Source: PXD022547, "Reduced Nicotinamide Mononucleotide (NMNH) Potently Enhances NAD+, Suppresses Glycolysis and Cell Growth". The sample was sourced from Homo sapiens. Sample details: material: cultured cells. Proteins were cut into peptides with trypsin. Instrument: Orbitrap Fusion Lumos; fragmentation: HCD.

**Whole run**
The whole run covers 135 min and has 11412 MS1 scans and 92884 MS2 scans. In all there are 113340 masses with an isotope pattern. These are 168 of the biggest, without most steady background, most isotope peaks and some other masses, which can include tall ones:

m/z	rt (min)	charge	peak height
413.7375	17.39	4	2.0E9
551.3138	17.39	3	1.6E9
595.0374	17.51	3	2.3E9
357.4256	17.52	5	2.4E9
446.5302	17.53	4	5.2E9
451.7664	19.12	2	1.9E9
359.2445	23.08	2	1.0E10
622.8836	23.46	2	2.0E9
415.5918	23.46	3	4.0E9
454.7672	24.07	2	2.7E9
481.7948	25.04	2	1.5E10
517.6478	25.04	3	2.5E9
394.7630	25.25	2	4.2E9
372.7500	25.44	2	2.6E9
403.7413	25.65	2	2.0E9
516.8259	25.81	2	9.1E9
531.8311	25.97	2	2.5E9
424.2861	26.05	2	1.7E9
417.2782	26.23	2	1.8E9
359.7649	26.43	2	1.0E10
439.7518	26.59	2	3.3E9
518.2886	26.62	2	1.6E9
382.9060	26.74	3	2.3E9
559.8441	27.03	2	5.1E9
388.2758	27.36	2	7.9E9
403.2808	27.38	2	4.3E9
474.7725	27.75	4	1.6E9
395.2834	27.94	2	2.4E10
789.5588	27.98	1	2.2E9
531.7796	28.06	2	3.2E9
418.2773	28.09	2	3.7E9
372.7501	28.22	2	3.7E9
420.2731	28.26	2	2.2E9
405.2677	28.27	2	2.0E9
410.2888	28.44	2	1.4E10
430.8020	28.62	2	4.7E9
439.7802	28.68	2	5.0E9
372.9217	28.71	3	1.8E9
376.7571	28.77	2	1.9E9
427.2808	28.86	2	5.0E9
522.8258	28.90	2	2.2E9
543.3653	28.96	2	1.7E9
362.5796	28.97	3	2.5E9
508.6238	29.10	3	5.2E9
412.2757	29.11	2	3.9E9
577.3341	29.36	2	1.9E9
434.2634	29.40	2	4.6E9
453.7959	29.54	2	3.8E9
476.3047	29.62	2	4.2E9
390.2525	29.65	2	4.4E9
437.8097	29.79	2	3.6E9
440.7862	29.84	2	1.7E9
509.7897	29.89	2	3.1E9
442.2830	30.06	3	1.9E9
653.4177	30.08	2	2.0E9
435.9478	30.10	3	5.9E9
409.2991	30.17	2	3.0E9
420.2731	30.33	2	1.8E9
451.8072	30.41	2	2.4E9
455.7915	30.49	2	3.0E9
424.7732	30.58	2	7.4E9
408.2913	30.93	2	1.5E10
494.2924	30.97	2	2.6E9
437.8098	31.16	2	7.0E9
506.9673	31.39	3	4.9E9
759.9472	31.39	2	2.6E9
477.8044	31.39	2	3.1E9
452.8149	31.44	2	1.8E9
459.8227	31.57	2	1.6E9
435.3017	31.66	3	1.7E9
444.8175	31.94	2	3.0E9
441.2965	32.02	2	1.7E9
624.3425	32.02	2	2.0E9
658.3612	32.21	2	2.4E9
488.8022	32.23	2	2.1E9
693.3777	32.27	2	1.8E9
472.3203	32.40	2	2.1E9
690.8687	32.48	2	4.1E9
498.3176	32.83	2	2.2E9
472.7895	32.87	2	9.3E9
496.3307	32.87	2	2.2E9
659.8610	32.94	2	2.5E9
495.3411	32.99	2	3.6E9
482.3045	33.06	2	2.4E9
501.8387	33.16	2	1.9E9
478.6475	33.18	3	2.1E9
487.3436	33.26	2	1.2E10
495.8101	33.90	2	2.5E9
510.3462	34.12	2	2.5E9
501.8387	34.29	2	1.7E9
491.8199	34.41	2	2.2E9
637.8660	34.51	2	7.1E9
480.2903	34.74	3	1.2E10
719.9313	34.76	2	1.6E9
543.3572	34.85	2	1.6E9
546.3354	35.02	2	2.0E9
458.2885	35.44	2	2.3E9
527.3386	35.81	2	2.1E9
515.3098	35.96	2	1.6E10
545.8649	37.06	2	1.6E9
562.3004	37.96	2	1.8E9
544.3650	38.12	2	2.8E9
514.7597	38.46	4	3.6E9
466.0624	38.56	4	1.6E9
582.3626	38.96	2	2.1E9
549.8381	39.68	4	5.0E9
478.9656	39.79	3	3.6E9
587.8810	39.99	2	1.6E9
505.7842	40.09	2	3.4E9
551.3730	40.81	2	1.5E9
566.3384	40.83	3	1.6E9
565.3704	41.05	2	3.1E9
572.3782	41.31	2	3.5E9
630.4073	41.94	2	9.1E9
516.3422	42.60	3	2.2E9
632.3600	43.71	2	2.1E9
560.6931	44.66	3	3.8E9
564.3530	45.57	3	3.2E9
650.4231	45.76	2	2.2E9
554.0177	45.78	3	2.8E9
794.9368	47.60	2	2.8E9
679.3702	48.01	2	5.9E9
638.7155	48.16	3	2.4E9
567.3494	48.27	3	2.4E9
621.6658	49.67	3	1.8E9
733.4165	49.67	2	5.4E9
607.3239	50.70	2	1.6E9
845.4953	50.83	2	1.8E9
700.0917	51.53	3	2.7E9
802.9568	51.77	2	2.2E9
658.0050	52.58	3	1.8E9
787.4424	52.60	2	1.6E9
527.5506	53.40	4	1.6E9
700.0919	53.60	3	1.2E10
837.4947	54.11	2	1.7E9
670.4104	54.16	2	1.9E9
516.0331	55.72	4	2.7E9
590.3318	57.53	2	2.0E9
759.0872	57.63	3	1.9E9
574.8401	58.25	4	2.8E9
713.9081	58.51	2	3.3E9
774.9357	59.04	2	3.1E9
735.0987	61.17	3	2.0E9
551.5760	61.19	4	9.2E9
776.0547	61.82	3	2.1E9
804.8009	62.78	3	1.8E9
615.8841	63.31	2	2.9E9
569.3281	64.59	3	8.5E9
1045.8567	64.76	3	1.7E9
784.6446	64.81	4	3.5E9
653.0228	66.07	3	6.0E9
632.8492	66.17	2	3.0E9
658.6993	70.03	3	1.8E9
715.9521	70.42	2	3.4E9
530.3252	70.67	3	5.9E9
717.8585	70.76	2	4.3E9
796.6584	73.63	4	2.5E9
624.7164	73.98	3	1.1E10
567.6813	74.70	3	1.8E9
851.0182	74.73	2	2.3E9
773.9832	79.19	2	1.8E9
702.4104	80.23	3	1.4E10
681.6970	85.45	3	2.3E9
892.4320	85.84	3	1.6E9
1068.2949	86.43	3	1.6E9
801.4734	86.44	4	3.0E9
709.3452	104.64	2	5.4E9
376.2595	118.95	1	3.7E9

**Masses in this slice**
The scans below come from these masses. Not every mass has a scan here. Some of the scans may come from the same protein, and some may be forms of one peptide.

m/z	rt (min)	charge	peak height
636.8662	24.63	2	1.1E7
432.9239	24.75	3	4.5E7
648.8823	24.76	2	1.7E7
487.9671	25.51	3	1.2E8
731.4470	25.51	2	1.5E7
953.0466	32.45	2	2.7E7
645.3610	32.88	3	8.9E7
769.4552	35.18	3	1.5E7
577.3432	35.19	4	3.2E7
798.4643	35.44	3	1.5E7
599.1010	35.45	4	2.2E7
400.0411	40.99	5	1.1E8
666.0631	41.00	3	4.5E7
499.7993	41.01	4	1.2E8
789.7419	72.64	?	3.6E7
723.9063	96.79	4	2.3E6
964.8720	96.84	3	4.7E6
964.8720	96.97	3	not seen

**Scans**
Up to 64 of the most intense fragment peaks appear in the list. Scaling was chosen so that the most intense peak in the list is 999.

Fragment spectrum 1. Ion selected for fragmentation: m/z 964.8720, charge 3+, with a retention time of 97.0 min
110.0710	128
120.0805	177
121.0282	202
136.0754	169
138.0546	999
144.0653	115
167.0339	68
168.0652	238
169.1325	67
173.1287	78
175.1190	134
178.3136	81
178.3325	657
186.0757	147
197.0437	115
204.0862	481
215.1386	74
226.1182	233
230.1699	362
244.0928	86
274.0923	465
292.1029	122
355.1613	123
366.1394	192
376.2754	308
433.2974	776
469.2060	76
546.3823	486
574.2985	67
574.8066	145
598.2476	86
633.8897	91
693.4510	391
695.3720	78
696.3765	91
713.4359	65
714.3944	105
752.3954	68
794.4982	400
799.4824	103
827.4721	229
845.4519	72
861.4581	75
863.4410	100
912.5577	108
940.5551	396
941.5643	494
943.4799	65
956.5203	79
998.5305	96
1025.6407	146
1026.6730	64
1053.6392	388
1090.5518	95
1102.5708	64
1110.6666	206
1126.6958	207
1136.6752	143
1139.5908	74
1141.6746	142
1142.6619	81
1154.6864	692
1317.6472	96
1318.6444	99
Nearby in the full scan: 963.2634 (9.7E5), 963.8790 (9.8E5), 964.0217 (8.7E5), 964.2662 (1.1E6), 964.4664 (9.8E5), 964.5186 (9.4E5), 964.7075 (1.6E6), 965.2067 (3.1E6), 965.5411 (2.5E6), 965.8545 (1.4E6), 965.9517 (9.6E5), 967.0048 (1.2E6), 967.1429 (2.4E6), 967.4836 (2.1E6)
Marked peaks: 376.2754 y1 +K[TMT6plex], 433.2974 y2 +G, 546.3823 y3 +L, 693.4510 y4 +F, 794.4982 y5 +T, 941.5643 y6 +F, 1141.6746 y8 +SL, 714.3944 b7, 827.4721 b8 +L, 940.5551 b9 +L, 1053.6392 b10 +L, 1154.6864 b11 +T, 861.4581 y13-NH3^2+, 120.0805 b2-NH3^2+, 696.3765 b7-H2O, 1136.6752 b11-H2O, 799.4824 a8, 912.5577 a9, 1025.6407 a10, 1126.6958 a11, 215.1386 LT internal, 226.1182 PQ internal, 244.0928 EN internal, 355.1613 PQE internal, 469.2060 PQEN internal, 598.2476 PQENE internal, 230.1699 tag ion
Candidate sequences:
1. RVTNVGSLLLTPQENESLFTFLGK[TMT6plex] (prob. 99%)
From: Actin nucleation-promoting factor WASL (WASL, O00401)

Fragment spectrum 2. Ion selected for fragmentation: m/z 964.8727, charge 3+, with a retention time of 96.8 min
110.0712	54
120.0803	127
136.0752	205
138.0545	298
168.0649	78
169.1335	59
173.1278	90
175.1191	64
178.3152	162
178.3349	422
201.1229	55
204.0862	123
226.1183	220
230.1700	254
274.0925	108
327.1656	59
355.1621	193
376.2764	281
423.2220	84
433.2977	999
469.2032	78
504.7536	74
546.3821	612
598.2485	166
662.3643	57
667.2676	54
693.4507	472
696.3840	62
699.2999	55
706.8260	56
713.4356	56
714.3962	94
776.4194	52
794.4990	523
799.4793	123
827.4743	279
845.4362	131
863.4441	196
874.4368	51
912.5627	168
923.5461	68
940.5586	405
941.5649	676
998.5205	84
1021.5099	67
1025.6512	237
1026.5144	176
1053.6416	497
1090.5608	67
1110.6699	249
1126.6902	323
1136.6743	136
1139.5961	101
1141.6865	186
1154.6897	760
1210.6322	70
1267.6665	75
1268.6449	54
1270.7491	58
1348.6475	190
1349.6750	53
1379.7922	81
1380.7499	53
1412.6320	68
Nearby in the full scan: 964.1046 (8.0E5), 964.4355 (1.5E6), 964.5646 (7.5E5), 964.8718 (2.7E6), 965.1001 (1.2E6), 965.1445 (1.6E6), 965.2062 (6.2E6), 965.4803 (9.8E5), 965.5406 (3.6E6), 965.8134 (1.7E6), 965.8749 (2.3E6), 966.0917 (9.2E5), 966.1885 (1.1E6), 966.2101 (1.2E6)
Same precursor as scan 1 and at about the same time. Recurring here: that scan's b11, y1, y2, y3, y4, y5, y6 and y8.
Marked peaks: 376.2764 y1 +K[TMT6plex], 433.2977 y2 +G, 546.3821 y3 +L, 693.4507 y4 +F, 794.4990 y5 +T, 941.5649 y6 +F, 1141.6865 y8 +SL, 714.3962 b7, 827.4743 b8 +L, 940.5586 b9 +L, 1053.6416 b10 +L, 1154.6897 b11 +T, 1379.7922 b13 +PQ, 120.0803 b2-NH3^2+, 696.3840 b7-H2O, 1136.6743 b11-H2O, 799.4793 a8, 912.5627 a9, 1025.6512 a10, 1126.6902 a11, 173.1278 VT-CO internal, 201.1229 VT internal, 226.1183 PQ internal, 327.1656 TPQ internal, 355.1621 PQE internal, 469.2032 PQEN internal, 598.2485 PQENE internal, 230.1700 tag ion
Candidate sequences:
1. RVTNVGSLLLTPQENESLFTFLGK[TMT6plex] (prob. 99%)
From: Actin nucleation-promoting factor WASL (WASL, O00401)

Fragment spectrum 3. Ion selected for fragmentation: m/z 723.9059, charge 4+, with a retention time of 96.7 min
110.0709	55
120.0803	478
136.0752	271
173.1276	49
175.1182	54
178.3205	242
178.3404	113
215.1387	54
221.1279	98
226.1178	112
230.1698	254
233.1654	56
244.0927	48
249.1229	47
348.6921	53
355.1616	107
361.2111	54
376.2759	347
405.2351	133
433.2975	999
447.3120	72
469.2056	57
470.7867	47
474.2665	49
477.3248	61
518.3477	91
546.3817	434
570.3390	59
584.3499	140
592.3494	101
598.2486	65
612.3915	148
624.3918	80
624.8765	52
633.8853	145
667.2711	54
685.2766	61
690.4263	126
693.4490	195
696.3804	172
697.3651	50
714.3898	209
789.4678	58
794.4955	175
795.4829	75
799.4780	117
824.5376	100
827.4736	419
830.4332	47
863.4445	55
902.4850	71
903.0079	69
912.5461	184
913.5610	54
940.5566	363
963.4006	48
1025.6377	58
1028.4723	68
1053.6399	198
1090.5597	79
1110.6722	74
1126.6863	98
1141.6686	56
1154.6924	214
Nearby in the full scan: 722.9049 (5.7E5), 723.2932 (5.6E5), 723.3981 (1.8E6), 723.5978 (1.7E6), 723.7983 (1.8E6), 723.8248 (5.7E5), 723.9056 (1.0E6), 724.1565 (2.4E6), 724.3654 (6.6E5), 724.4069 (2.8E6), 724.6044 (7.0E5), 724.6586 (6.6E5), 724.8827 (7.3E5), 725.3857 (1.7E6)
The same neutral mass as scan 1, in a different charge state and at about the same time. Shared peaks include that scan's b9, b10, b11, y1, y2, y3, y4 and y5.
Marked peaks: 376.2759 y1 +K[TMT6plex], 433.2975 y2 +G, 546.3817 y3 +L, 693.4490 y4 +F, 794.4955 y5 +T, 570.3390 b5, 714.3898 b7 +GS, 827.4736 b8 +L, 940.5566 b9 +L, 470.7867 b9^2+, 1053.6399 b10 +L, 1154.6924 b11 +T, 120.0803 b2-NH3^2+, 696.3804 b7-H2O, 697.3651 b7-NH3, 348.6921 b7-H2O^2+, 405.2351 b8-H2O^2+, 799.4780 a8, 215.1387 LT internal, 221.1279 FT-CO internal, 226.1178 PQ internal, 244.0927 EN internal, 249.1229 FT internal, 355.1616 PQE internal, 469.2056 PQEN internal, 598.2486 PQENE internal, 685.2766 PQENES internal, 230.1698 tag ion
Candidate sequences:
1. RVTNVGSLLLTPQENESLFTFLGK[TMT6plex] (prob. 99%)
From: Actin nucleation-promoting factor WASL (WASL, O00401)

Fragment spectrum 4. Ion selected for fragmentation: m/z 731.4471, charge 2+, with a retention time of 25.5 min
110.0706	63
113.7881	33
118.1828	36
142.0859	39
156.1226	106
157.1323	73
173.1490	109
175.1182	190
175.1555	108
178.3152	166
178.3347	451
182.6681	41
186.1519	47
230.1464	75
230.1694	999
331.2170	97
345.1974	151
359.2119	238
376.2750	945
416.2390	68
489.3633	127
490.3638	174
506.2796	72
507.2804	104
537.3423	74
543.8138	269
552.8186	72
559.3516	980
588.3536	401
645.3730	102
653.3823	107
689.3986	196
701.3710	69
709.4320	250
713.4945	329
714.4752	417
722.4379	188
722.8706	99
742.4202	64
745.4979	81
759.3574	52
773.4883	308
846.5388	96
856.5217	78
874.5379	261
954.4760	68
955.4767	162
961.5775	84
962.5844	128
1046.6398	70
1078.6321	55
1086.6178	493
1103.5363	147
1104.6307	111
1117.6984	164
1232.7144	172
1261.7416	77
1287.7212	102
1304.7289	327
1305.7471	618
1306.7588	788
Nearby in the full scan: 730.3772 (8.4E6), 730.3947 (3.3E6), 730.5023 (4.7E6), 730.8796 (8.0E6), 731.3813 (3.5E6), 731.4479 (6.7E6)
Marked peaks: 376.2750 y1 +K[TMT6plex], 588.3536 y3 +PD, 689.3986 y4 +T, 1117.6984 y6 +AK[TMT6plex], 559.3516 y6^2+, 345.1974 b1 +[TMT6plex]-D, 416.2390 b2 +A, 773.4883 b3 +K[TMT6plex], 874.5379 b4 +T, 1086.6178 b6 +PD, 543.8138 b6^2+, 856.5217 b4-H2O, 745.4979 a3, 846.5388 a4, 722.4379 precursor-H2O^2+, 230.1694 tag ion
Candidate sequences:
1. [TMT6plex]-DAK[TMT6plex]TPDK[TMT6plex] (prob. 90%)
From: Ras GTPase-activating-like protein IQGAP1 (IQGAP1, P46940)

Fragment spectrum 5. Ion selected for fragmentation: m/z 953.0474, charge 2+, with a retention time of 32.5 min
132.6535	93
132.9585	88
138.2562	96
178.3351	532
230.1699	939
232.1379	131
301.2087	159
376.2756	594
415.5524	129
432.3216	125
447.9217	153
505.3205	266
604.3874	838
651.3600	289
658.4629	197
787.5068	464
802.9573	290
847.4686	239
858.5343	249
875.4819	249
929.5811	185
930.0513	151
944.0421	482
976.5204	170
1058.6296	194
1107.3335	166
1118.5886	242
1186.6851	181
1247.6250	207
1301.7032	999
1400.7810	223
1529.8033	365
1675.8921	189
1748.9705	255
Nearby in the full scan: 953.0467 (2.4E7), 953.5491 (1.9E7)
Marked peaks: 376.2756 y1 +K[TMT6plex], 505.3205 y2 +E, 604.3874 y3 +V, 847.4686 y5 +QD, 976.5204 y6 +E, 1118.5886 y8 +AA, 1247.6250 y9 +E, 802.9573 y10^2+ +K[TMT6plex], 301.2087 b1 +[TMT6plex]-A, 658.4629 b2 +K[TMT6plex], 787.5068 b3 +E, 858.5343 b4 +A, 929.5811 b5 +A, 1058.6296 b6 +E, 1186.6851 b7 +Q, 1301.7032 b8 +D, 651.3600 b8^2+, 1400.7810 b9 +V, 1529.8033 b10 +E, 944.0421 precursor-H2O^2+, 230.1699 tag ion
Candidate sequences:
1. [TMT6plex]-AK[TMT6plex]EAAEQDVEK[TMT6plex] (prob. 99%)
From: Large ribosomal subunit protein eL13 (RPL13, P26373)

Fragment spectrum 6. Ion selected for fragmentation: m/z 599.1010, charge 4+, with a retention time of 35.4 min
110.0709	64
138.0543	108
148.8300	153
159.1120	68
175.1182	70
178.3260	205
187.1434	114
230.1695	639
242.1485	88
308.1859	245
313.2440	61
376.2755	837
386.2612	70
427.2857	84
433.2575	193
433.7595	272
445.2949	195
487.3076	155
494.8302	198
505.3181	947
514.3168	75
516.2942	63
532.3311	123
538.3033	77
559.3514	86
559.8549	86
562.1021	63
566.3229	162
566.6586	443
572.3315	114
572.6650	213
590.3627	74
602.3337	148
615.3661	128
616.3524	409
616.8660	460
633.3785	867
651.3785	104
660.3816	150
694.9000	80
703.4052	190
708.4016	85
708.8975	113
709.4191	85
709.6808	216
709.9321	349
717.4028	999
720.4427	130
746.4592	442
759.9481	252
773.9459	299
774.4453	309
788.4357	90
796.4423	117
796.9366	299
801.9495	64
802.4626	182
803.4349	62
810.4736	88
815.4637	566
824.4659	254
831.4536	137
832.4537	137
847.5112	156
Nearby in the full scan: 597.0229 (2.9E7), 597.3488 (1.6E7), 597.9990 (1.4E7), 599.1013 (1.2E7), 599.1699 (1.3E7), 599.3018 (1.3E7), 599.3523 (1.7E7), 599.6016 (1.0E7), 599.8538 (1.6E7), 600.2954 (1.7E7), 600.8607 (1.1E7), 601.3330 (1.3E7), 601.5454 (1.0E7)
Marked peaks: 376.2755 y1 +K[TMT6plex], 505.3181 y2 +E, 633.3785 y3 +Q, 746.4592 y4 +L, 847.5112 y5 +T, 445.2949 b2 +SK[TMT6plex], 532.3311 b3 +S, 494.8302 b5^2+ +VK[TMT6plex], 559.3514 b6^2+ +E, 616.8660 b7^2+ +D, 660.3816 b8^2+ +S, 717.4028 b9^2+ +N, 773.9459 b10^2+ +L, 516.2942 b10^3+, 824.4659 b11^2+ +T, 487.3076 y2-H2O, 615.3661 y3-H2O, 616.3524 y3-NH3, 308.1859 y3-H2O^2+, 572.3315 y8-H2O^2+, 427.2857 b2-H2O, 514.3168 b3-H2O, 651.3785 b8-H2O^2+, 708.4016 b9-H2O^2+, 815.4637 b11-H2O^2+, 242.1485 LQ internal, 602.3337 K[TMT6plex]ED internal, 230.1695 tag ion, 559.8549 b6^2+ 13C, 708.8975 b9-H2O^2+ 13C, 774.4453 b10^2+ 13C
Candidate sequences:
1. SK[TMT6plex]SVK[TMT6plex]EDSNLTLQEK[TMT6plex] (prob. 99%)
From: Ras GTPase-activating-like protein IQGAP1 (IQGAP1, P46940)

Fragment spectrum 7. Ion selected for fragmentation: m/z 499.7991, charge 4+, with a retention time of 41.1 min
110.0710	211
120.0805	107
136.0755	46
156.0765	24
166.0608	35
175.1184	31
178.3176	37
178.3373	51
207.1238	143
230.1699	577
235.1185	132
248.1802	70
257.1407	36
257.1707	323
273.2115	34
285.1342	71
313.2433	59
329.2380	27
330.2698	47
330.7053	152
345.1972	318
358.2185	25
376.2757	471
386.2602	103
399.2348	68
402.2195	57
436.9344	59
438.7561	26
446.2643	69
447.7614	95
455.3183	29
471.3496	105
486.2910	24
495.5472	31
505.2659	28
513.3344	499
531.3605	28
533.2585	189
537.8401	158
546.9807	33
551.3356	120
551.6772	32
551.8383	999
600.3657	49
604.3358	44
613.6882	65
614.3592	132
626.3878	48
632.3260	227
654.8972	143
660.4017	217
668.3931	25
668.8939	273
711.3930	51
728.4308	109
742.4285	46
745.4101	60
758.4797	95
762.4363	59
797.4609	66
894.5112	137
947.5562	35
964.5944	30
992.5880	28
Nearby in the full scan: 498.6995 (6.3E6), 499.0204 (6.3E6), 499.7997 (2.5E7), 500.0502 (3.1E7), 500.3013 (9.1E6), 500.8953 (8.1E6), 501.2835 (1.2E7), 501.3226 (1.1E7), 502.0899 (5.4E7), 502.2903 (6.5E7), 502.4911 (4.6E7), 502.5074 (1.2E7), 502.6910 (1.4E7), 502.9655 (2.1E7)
Marked peaks: 376.2757 y1 +K[TMT6plex], 513.3344 y2 +H, 257.1707 y2^2+, 660.4017 y3 +F, 330.7053 y3^2+, 797.4609 y4 +H, 399.2348 y4^2+, 894.5112 y5 +P, 447.7614 y5^2+, 626.3878 y6^2+ +K[TMT6plex], 551.3356 y10^3+, 345.1972 b1 +[TMT6plex]-N[Deamidated], 402.2195 b2 +G, 533.2585 b3 +M, 632.3260 b4 +V, 745.4101 b5 +L, 551.8383 b6^2+ +K[TMT6plex], 600.3657 b7^2+ +P, 668.8939 b8^2+ +H, 446.2643 b8^3+, 742.4285 b9^2+ +F, 505.2659 a3, 604.3358 a4, 495.5472 precursor-NH3^4+, 207.1238 PH-CO internal, 235.1185 PH internal, 257.1407 HF-CO internal, 285.1342 HF internal, 455.3183 K[TMT6plex]P internal, 471.3496 LK[TMT6plex] internal, 110.0710 imm H, 120.0805 imm F, 230.1699 tag ion
Candidate sequences:
1. [TMT6plex]-N[Deamidated]GMVLK[TMT6plex]PHFHK[TMT6plex] (prob. 99%)
From: Large ribosomal subunit protein eL13 (RPL13, P26373)

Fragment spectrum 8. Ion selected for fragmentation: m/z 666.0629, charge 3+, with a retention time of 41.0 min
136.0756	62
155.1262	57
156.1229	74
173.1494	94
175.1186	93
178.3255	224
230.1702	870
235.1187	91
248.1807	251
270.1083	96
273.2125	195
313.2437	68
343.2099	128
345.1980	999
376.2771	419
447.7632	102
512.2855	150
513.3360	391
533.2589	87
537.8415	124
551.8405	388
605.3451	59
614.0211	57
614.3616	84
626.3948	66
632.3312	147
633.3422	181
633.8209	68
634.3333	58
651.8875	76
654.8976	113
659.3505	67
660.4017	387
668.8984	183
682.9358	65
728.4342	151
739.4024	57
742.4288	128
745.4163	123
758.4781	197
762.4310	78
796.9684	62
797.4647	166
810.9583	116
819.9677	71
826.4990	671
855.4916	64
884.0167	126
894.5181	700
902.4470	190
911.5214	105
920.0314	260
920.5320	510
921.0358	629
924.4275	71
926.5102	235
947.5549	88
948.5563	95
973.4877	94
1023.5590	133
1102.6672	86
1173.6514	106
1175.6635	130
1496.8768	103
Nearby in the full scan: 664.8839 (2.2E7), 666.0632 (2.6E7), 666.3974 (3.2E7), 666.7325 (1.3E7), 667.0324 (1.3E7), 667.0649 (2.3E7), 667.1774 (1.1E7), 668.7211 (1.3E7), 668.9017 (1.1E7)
The same neutral mass as scan 7, at another charge and at about the same time. Shared peaks include that scan's b9^2+, y1, y2, y3, y4, y5, y5^2+ and y6^2+.
Marked peaks: 376.2771 y1 +K[TMT6plex], 513.3360 y2 +H, 660.4017 y3 +F, 797.4647 y4 +H, 894.5181 y5 +P, 447.7632 y5^2+, 626.3948 y6^2+ +K[TMT6plex], 682.9358 y7^2+ +L, 826.4990 y10^2+ +GMV, 345.1980 b1 +[TMT6plex]-N[Deamidated], 533.2589 b3 +GM, 632.3312 b4 +V, 745.4163 b5 +L, 1102.6672 b6 +K[TMT6plex], 551.8405 b6^2+, 668.8984 b8^2+ +PH, 742.4288 b9^2+ +F, 810.9583 b10^2+ +H, 235.1187 PH internal, 230.1702 tag ion
Candidate sequences:
1. [TMT6plex]-N[Deamidated]GMVLK[TMT6plex]PHFHK[TMT6plex] (prob. 99%)
From: Large ribosomal subunit protein eL13 (RPL13, P26373)

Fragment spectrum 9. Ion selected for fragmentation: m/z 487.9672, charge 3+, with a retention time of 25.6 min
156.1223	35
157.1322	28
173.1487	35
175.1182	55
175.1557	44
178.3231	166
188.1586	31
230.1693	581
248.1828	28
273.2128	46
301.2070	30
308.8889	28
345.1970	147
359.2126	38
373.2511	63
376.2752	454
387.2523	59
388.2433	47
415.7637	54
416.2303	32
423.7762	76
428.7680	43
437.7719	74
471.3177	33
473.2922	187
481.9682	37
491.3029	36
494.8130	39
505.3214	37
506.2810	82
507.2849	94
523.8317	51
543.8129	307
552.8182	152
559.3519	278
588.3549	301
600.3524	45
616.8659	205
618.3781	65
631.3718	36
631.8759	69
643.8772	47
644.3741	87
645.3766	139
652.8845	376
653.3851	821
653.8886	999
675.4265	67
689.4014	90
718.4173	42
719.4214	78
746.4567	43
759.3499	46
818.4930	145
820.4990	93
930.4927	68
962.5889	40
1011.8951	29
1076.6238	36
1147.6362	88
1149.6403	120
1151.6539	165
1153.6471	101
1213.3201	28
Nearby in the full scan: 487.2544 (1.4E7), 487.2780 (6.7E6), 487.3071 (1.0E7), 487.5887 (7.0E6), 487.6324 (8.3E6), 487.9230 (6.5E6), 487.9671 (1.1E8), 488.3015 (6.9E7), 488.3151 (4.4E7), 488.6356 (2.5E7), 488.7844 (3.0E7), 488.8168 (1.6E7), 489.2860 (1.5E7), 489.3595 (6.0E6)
Same neutral mass as scan 4, in a different charge state and at about the same time. The peaks in common include that scan's b1, b2, b6^2+, y1, y3, y4 and y6^2+.
Marked peaks: 376.2752 y1 +K[TMT6plex], 491.3029 y2 +D, 588.3549 y3 +P, 689.4014 y4 +T, 523.8317 y5^2+ +K[TMT6plex], 559.3519 y6^2+ +A, 345.1970 b1 +[TMT6plex]-D, 416.2303 b2 +A, 387.2523 b3^2+ +K[TMT6plex], 437.7719 b4^2+ +T, 543.8129 b6^2+ +PD, 473.2922 y2-H2O, 428.7680 b4-H2O^2+, 388.2433 a2, 481.9682 precursor-H2O^3+, 230.1693 tag ion
Candidate sequences:
1. [TMT6plex]-DAK[TMT6plex]TPDK[TMT6plex] (prob. 99%)
From: Ras GTPase-activating-like protein IQGAP1 (IQGAP1, P46940)

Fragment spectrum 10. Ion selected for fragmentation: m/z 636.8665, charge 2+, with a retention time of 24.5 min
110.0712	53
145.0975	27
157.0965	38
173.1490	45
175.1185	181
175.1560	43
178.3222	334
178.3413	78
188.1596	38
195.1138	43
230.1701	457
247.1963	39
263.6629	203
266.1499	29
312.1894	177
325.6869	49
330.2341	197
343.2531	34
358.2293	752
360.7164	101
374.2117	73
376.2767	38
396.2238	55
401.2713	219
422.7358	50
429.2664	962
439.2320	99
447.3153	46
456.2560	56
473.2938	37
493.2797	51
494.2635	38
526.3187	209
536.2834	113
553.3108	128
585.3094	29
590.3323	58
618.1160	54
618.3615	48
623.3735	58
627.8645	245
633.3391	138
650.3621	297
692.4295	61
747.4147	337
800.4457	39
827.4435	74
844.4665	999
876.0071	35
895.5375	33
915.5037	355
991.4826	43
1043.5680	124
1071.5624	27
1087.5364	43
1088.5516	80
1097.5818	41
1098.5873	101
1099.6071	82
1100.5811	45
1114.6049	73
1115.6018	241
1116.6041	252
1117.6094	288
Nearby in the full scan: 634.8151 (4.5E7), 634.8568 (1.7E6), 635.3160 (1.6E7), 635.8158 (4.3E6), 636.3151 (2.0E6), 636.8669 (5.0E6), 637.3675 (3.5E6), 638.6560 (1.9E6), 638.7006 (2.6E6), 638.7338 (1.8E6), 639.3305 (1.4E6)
Marked peaks: 175.1185 y1 +R, 456.2560 y4 +PPS, 553.3108 y5 +P, 650.3621 y6 +P, 325.6869 y6^2+, 747.4147 y7 +P, 374.2117 y7^2+, 844.4665 y8 +P, 422.7358 y8^2+, 915.5037 y9 +A, 358.2293 b1 +[TMT6plex]-Q, 429.2664 b2 +A, 526.3187 b3 +P, 623.3735 b4 +P, 439.2320 y4-NH3, 536.2834 y5-NH3, 633.3391 y6-NH3, 827.4435 y8-NH3, 800.4457 b6-NH3, 330.2341 a1, 401.2713 a2, 627.8645 precursor-H2O^2+, 195.1138 PP internal, 266.1499 APP internal, 230.1701 tag ion
Candidate sequences:
1. [TMT6plex]-QAPPPPPPSR (prob. 99%)
From: Actin nucleation-promoting factor WASL (WASL, O00401)

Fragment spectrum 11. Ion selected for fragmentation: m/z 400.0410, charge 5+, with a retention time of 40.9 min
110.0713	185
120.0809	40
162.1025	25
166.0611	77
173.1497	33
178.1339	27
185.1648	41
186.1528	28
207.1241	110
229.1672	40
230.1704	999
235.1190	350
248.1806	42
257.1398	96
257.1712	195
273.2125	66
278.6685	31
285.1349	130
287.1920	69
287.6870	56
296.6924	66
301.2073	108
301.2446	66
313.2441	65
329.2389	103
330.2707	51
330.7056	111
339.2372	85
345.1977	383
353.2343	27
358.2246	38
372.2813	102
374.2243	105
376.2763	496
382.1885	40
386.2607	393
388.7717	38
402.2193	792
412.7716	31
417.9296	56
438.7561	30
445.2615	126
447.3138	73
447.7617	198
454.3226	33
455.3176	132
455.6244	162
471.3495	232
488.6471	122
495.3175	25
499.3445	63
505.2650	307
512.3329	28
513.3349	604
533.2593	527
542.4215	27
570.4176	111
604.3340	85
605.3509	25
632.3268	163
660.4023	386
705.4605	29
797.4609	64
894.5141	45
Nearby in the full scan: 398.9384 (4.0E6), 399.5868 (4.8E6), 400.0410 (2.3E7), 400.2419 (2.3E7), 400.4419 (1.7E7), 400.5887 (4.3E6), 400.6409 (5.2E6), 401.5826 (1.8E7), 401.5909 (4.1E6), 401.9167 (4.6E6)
Same neutral mass as scan 7, in a different charge state and at about the same time. The peaks in common include that scan's y1, y2, y2^2+, y3, y3^2+, y4, y5 and y5^2+.
Marked peaks: 376.2763 y1 +K[TMT6plex], 513.3349 y2 +H, 257.1712 y2^2+, 660.4023 y3 +F, 330.7056 y3^2+, 797.4609 y4 +H, 894.5141 y5 +P, 447.7617 y5^2+, 417.9296 y6^3+ +K[TMT6plex], 455.6244 y7^3+ +L, 488.6471 y8^3+ +V, 345.1977 b1 +[TMT6plex]-N[Deamidated], 402.2193 b2 +G, 533.2593 b3 +M, 632.3268 b4 +V, 374.2243 a2, 505.2650 a3, 604.3340 a4, 207.1241 PH-CO internal, 235.1190 PH internal, 257.1398 HF-CO internal, 285.1349 HF internal, 382.1885 PHF internal, 455.3176 K[TMT6plex]P internal, 471.3495 LK[TMT6plex] internal, 570.4176 VLK[TMT6plex] internal, 705.4605 LK[TMT6plex]PH internal, 110.0713 imm H, 120.0809 imm F, 230.1704 tag ion
Candidate sequences:
1. [TMT6plex]-N[Deamidated]GMVLK[TMT6plex]PHFHK[TMT6plex] (prob. 99%)
From: Large ribosomal subunit protein eL13 (RPL13, P26373)

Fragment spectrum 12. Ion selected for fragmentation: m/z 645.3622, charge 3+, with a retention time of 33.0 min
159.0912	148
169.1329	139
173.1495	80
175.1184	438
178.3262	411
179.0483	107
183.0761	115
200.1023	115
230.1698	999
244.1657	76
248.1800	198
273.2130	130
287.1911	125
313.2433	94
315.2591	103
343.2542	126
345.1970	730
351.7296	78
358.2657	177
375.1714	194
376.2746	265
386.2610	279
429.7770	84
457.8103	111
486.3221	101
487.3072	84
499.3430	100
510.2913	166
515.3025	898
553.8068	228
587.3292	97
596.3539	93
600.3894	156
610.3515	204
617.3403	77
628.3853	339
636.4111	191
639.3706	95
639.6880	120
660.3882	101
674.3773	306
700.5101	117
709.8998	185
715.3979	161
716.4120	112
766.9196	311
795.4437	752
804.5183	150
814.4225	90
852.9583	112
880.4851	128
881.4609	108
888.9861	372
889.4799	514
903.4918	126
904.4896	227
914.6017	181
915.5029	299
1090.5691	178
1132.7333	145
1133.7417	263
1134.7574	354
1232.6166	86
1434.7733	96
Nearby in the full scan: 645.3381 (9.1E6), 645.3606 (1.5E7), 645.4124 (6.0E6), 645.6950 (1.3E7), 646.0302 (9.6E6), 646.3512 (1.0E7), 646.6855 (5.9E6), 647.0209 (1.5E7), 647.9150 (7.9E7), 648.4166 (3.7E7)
Marked peaks: 175.1184 y1 +R, 587.3292 y5, 915.5029 y8 +SLQ, 1232.6166 y11 +STE, 795.4437 y12^2+ +K[TMT6plex], 345.1970 b1 +[TMT6plex]-N[Deamidated], 351.7296 b2^2+ +K[TMT6plex], 510.2913 b5^2+ +STE, 553.8068 b6^2+ +S, 610.3515 b7^2+ +L, 674.3773 b8^2+ +Q, 709.8998 b9^2+ +A, 766.9196 b10^2+ +N, 880.4851 b12^2+ +VQ, 639.6880 precursor-NH3^3+, 230.1698 tag ion
Candidate sequences:
1. [TMT6plex]-N[Deamidated]K[TMT6plex]STESLQANVQR (prob. 99%)
From: Large ribosomal subunit protein eL13 (RPL13, P26373)

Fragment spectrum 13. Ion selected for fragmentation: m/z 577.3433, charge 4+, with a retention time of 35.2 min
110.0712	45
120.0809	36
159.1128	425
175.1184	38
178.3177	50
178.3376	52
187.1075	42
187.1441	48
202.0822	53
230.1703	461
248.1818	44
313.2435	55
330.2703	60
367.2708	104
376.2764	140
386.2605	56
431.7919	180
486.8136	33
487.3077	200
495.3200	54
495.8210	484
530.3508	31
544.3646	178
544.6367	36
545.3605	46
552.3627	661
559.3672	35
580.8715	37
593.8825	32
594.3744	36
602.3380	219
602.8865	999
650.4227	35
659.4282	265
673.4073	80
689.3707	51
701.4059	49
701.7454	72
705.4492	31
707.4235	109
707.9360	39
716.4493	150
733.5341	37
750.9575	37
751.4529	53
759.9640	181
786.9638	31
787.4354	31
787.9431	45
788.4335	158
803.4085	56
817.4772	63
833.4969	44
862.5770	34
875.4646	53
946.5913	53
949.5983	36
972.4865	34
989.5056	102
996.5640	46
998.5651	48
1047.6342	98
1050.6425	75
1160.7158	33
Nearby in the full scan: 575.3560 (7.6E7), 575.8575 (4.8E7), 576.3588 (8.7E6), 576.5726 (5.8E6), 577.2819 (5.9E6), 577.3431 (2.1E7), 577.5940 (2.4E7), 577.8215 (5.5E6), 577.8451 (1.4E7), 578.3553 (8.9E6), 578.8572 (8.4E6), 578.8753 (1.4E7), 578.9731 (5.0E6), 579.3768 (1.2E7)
Marked peaks: 376.2764 y1 +K[TMT6plex], 733.5341 y2 +K[TMT6plex], 367.2708 y2^2+, 862.5770 y3 +E, 431.7919 y3^2+, 495.8210 y4^2+ +Q, 552.3627 y5^2+ +L, 602.8865 y6^2+ +T, 659.4282 y7^2+ +L, 716.4493 y8^2+ +N, 759.9640 y9^2+ +S, 817.4772 y10^2+ +D, 707.4235 y12^3+ +K[TMT6plex]E, 187.1075 b2 +SV, 544.3646 b3 +K[TMT6plex], 673.4073 b4 +E, 788.4335 b5 +D, 875.4646 b6 +S, 989.5056 b7 +N, 486.8136 y4-H2O^2+, 487.3077 y4-NH3^2+, 593.8825 y6-H2O^2+, 594.3744 y6-NH3^2+, 650.4227 y7-H2O^2+, 707.9360 y8-NH3^2+, 750.9575 y9-H2O^2+, 751.4529 y9-NH3^2+, 972.4865 b7-NH3, 159.1128 a2, 202.0822 SN internal, 602.3380 K[TMT6plex]ED internal, 689.3707 K[TMT6plex]EDS internal, 701.4059 VK[TMT6plex]ED internal, 230.1703 tag ion
Candidate sequences:
1. SVK[TMT6plex]EDSNLTLQEK[TMT6plex]K[TMT6plex] (prob. 99%)
From: Ras GTPase-activating-like protein IQGAP1 (IQGAP1, P46940)

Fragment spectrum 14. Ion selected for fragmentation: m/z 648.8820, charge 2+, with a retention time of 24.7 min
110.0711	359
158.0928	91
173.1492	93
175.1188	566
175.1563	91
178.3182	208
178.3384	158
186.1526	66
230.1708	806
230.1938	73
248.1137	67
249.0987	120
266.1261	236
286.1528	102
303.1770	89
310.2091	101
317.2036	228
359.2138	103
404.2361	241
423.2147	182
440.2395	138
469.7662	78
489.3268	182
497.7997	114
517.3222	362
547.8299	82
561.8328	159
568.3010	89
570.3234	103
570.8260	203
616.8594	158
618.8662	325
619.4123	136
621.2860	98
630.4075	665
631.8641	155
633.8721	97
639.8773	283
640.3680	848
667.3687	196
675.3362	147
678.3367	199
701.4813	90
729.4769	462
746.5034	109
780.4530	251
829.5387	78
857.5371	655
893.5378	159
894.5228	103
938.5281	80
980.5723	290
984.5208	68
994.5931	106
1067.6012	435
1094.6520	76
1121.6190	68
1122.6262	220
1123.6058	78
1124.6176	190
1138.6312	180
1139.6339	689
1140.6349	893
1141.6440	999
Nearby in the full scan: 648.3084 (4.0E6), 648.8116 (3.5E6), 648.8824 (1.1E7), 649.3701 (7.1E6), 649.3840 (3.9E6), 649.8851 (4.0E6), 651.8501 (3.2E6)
Marked peaks: 175.1188 y1 +R, 303.1770 y2 +Q, 440.2395 y3 +H, 568.3010 y4 +Q, 667.3687 y5 +V, 780.4530 y6 +L, 893.5378 y7 +I, 980.5723 y8 +S, 317.2036 b1 +[TMT6plex]-S, 404.2361 b2 +S, 517.3222 b3 +I, 630.4075 b4 +L, 729.4769 b5 +V, 857.5371 b6 +Q, 994.5931 b7 +H, 497.7997 b7^2+, 561.8328 b8^2+ +Q, 158.0928 y1-NH3, 286.1528 y2-NH3, 423.2147 y3-NH3, 489.3268 a3, 701.4813 a5, 829.5387 a6, 639.8773 precursor-H2O^2+, 640.3680 precursor-NH3^2+, 266.1261 QH internal, 110.0711 imm H, 230.1708 tag ion
Candidate sequences:
1. [TMT6plex]-SSILVQHQR (prob. 99%)
From: Zinc finger protein 24 (ZNF24, P17028)

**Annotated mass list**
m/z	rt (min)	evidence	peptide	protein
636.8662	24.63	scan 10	[TMT6plex]-QAPPPPPPSR	WASL
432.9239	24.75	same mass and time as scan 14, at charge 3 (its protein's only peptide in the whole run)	[TMT6plex]-SSILVQHQR	ZNF24 (rests on one peptide)
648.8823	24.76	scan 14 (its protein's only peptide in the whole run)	[TMT6plex]-SSILVQHQR	ZNF24 (rests on one peptide)
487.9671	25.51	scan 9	[TMT6plex]-DAK[TMT6plex]TPDK[TMT6plex]	IQGAP1
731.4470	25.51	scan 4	[TMT6plex]-DAK[TMT6plex]TPDK[TMT6plex]	IQGAP1
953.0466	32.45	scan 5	[TMT6plex]-AK[TMT6plex]EAAEQDVEK[TMT6plex]	RPL13
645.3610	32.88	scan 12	[TMT6plex]-N[Deamidated]K[TMT6plex]STESLQANVQR	RPL13
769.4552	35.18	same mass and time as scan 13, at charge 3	SVK[TMT6plex]EDSNLTLQEK[TMT6plex]K[TMT6plex]	IQGAP1
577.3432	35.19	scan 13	SVK[TMT6plex]EDSNLTLQEK[TMT6plex]K[TMT6plex]	IQGAP1
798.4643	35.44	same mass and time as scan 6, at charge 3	SK[TMT6plex]SVK[TMT6plex]EDSNLTLQEK[TMT6plex]	IQGAP1
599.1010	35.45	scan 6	SK[TMT6plex]SVK[TMT6plex]EDSNLTLQEK[TMT6plex]	IQGAP1
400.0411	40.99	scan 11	[TMT6plex]-N[Deamidated]GMVLK[TMT6plex]PHFHK[TMT6plex]	RPL13
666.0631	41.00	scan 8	[TMT6plex]-N[Deamidated]GMVLK[TMT6plex]PHFHK[TMT6plex]	RPL13
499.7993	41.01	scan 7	[TMT6plex]-N[Deamidated]GMVLK[TMT6plex]PHFHK[TMT6plex]	RPL13
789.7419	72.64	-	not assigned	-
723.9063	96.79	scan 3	RVTNVGSLLLTPQENESLFTFLGK[TMT6plex]	WASL
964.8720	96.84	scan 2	RVTNVGSLLLTPQENESLFTFLGK[TMT6plex]	WASL
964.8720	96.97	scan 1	RVTNVGSLLLTPQENESLFTFLGK[TMT6plex]	WASL

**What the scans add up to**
- Scans 1, 2, 3 and 10: 2 peptides of Actin nucleation-promoting factor WASL (WASL, O00401). These scans cover residues 13-36 and 275-284 of its 505 residues.
- Scans 4, 6, 9 and 13: 3 peptides of Ras GTPase-activating-like protein IQGAP1 (IQGAP1, P46940). These scans cover residues 1431-1437 and 1441-1456 of its 1657 residues.
- Scans 5, 7, 8, 11 and 12: 3 peptides of Large ribosomal subunit protein eL13 (RPL13, P26373). These scans cover residues 6-16, 104-116 and 199-209 of its 211 residues.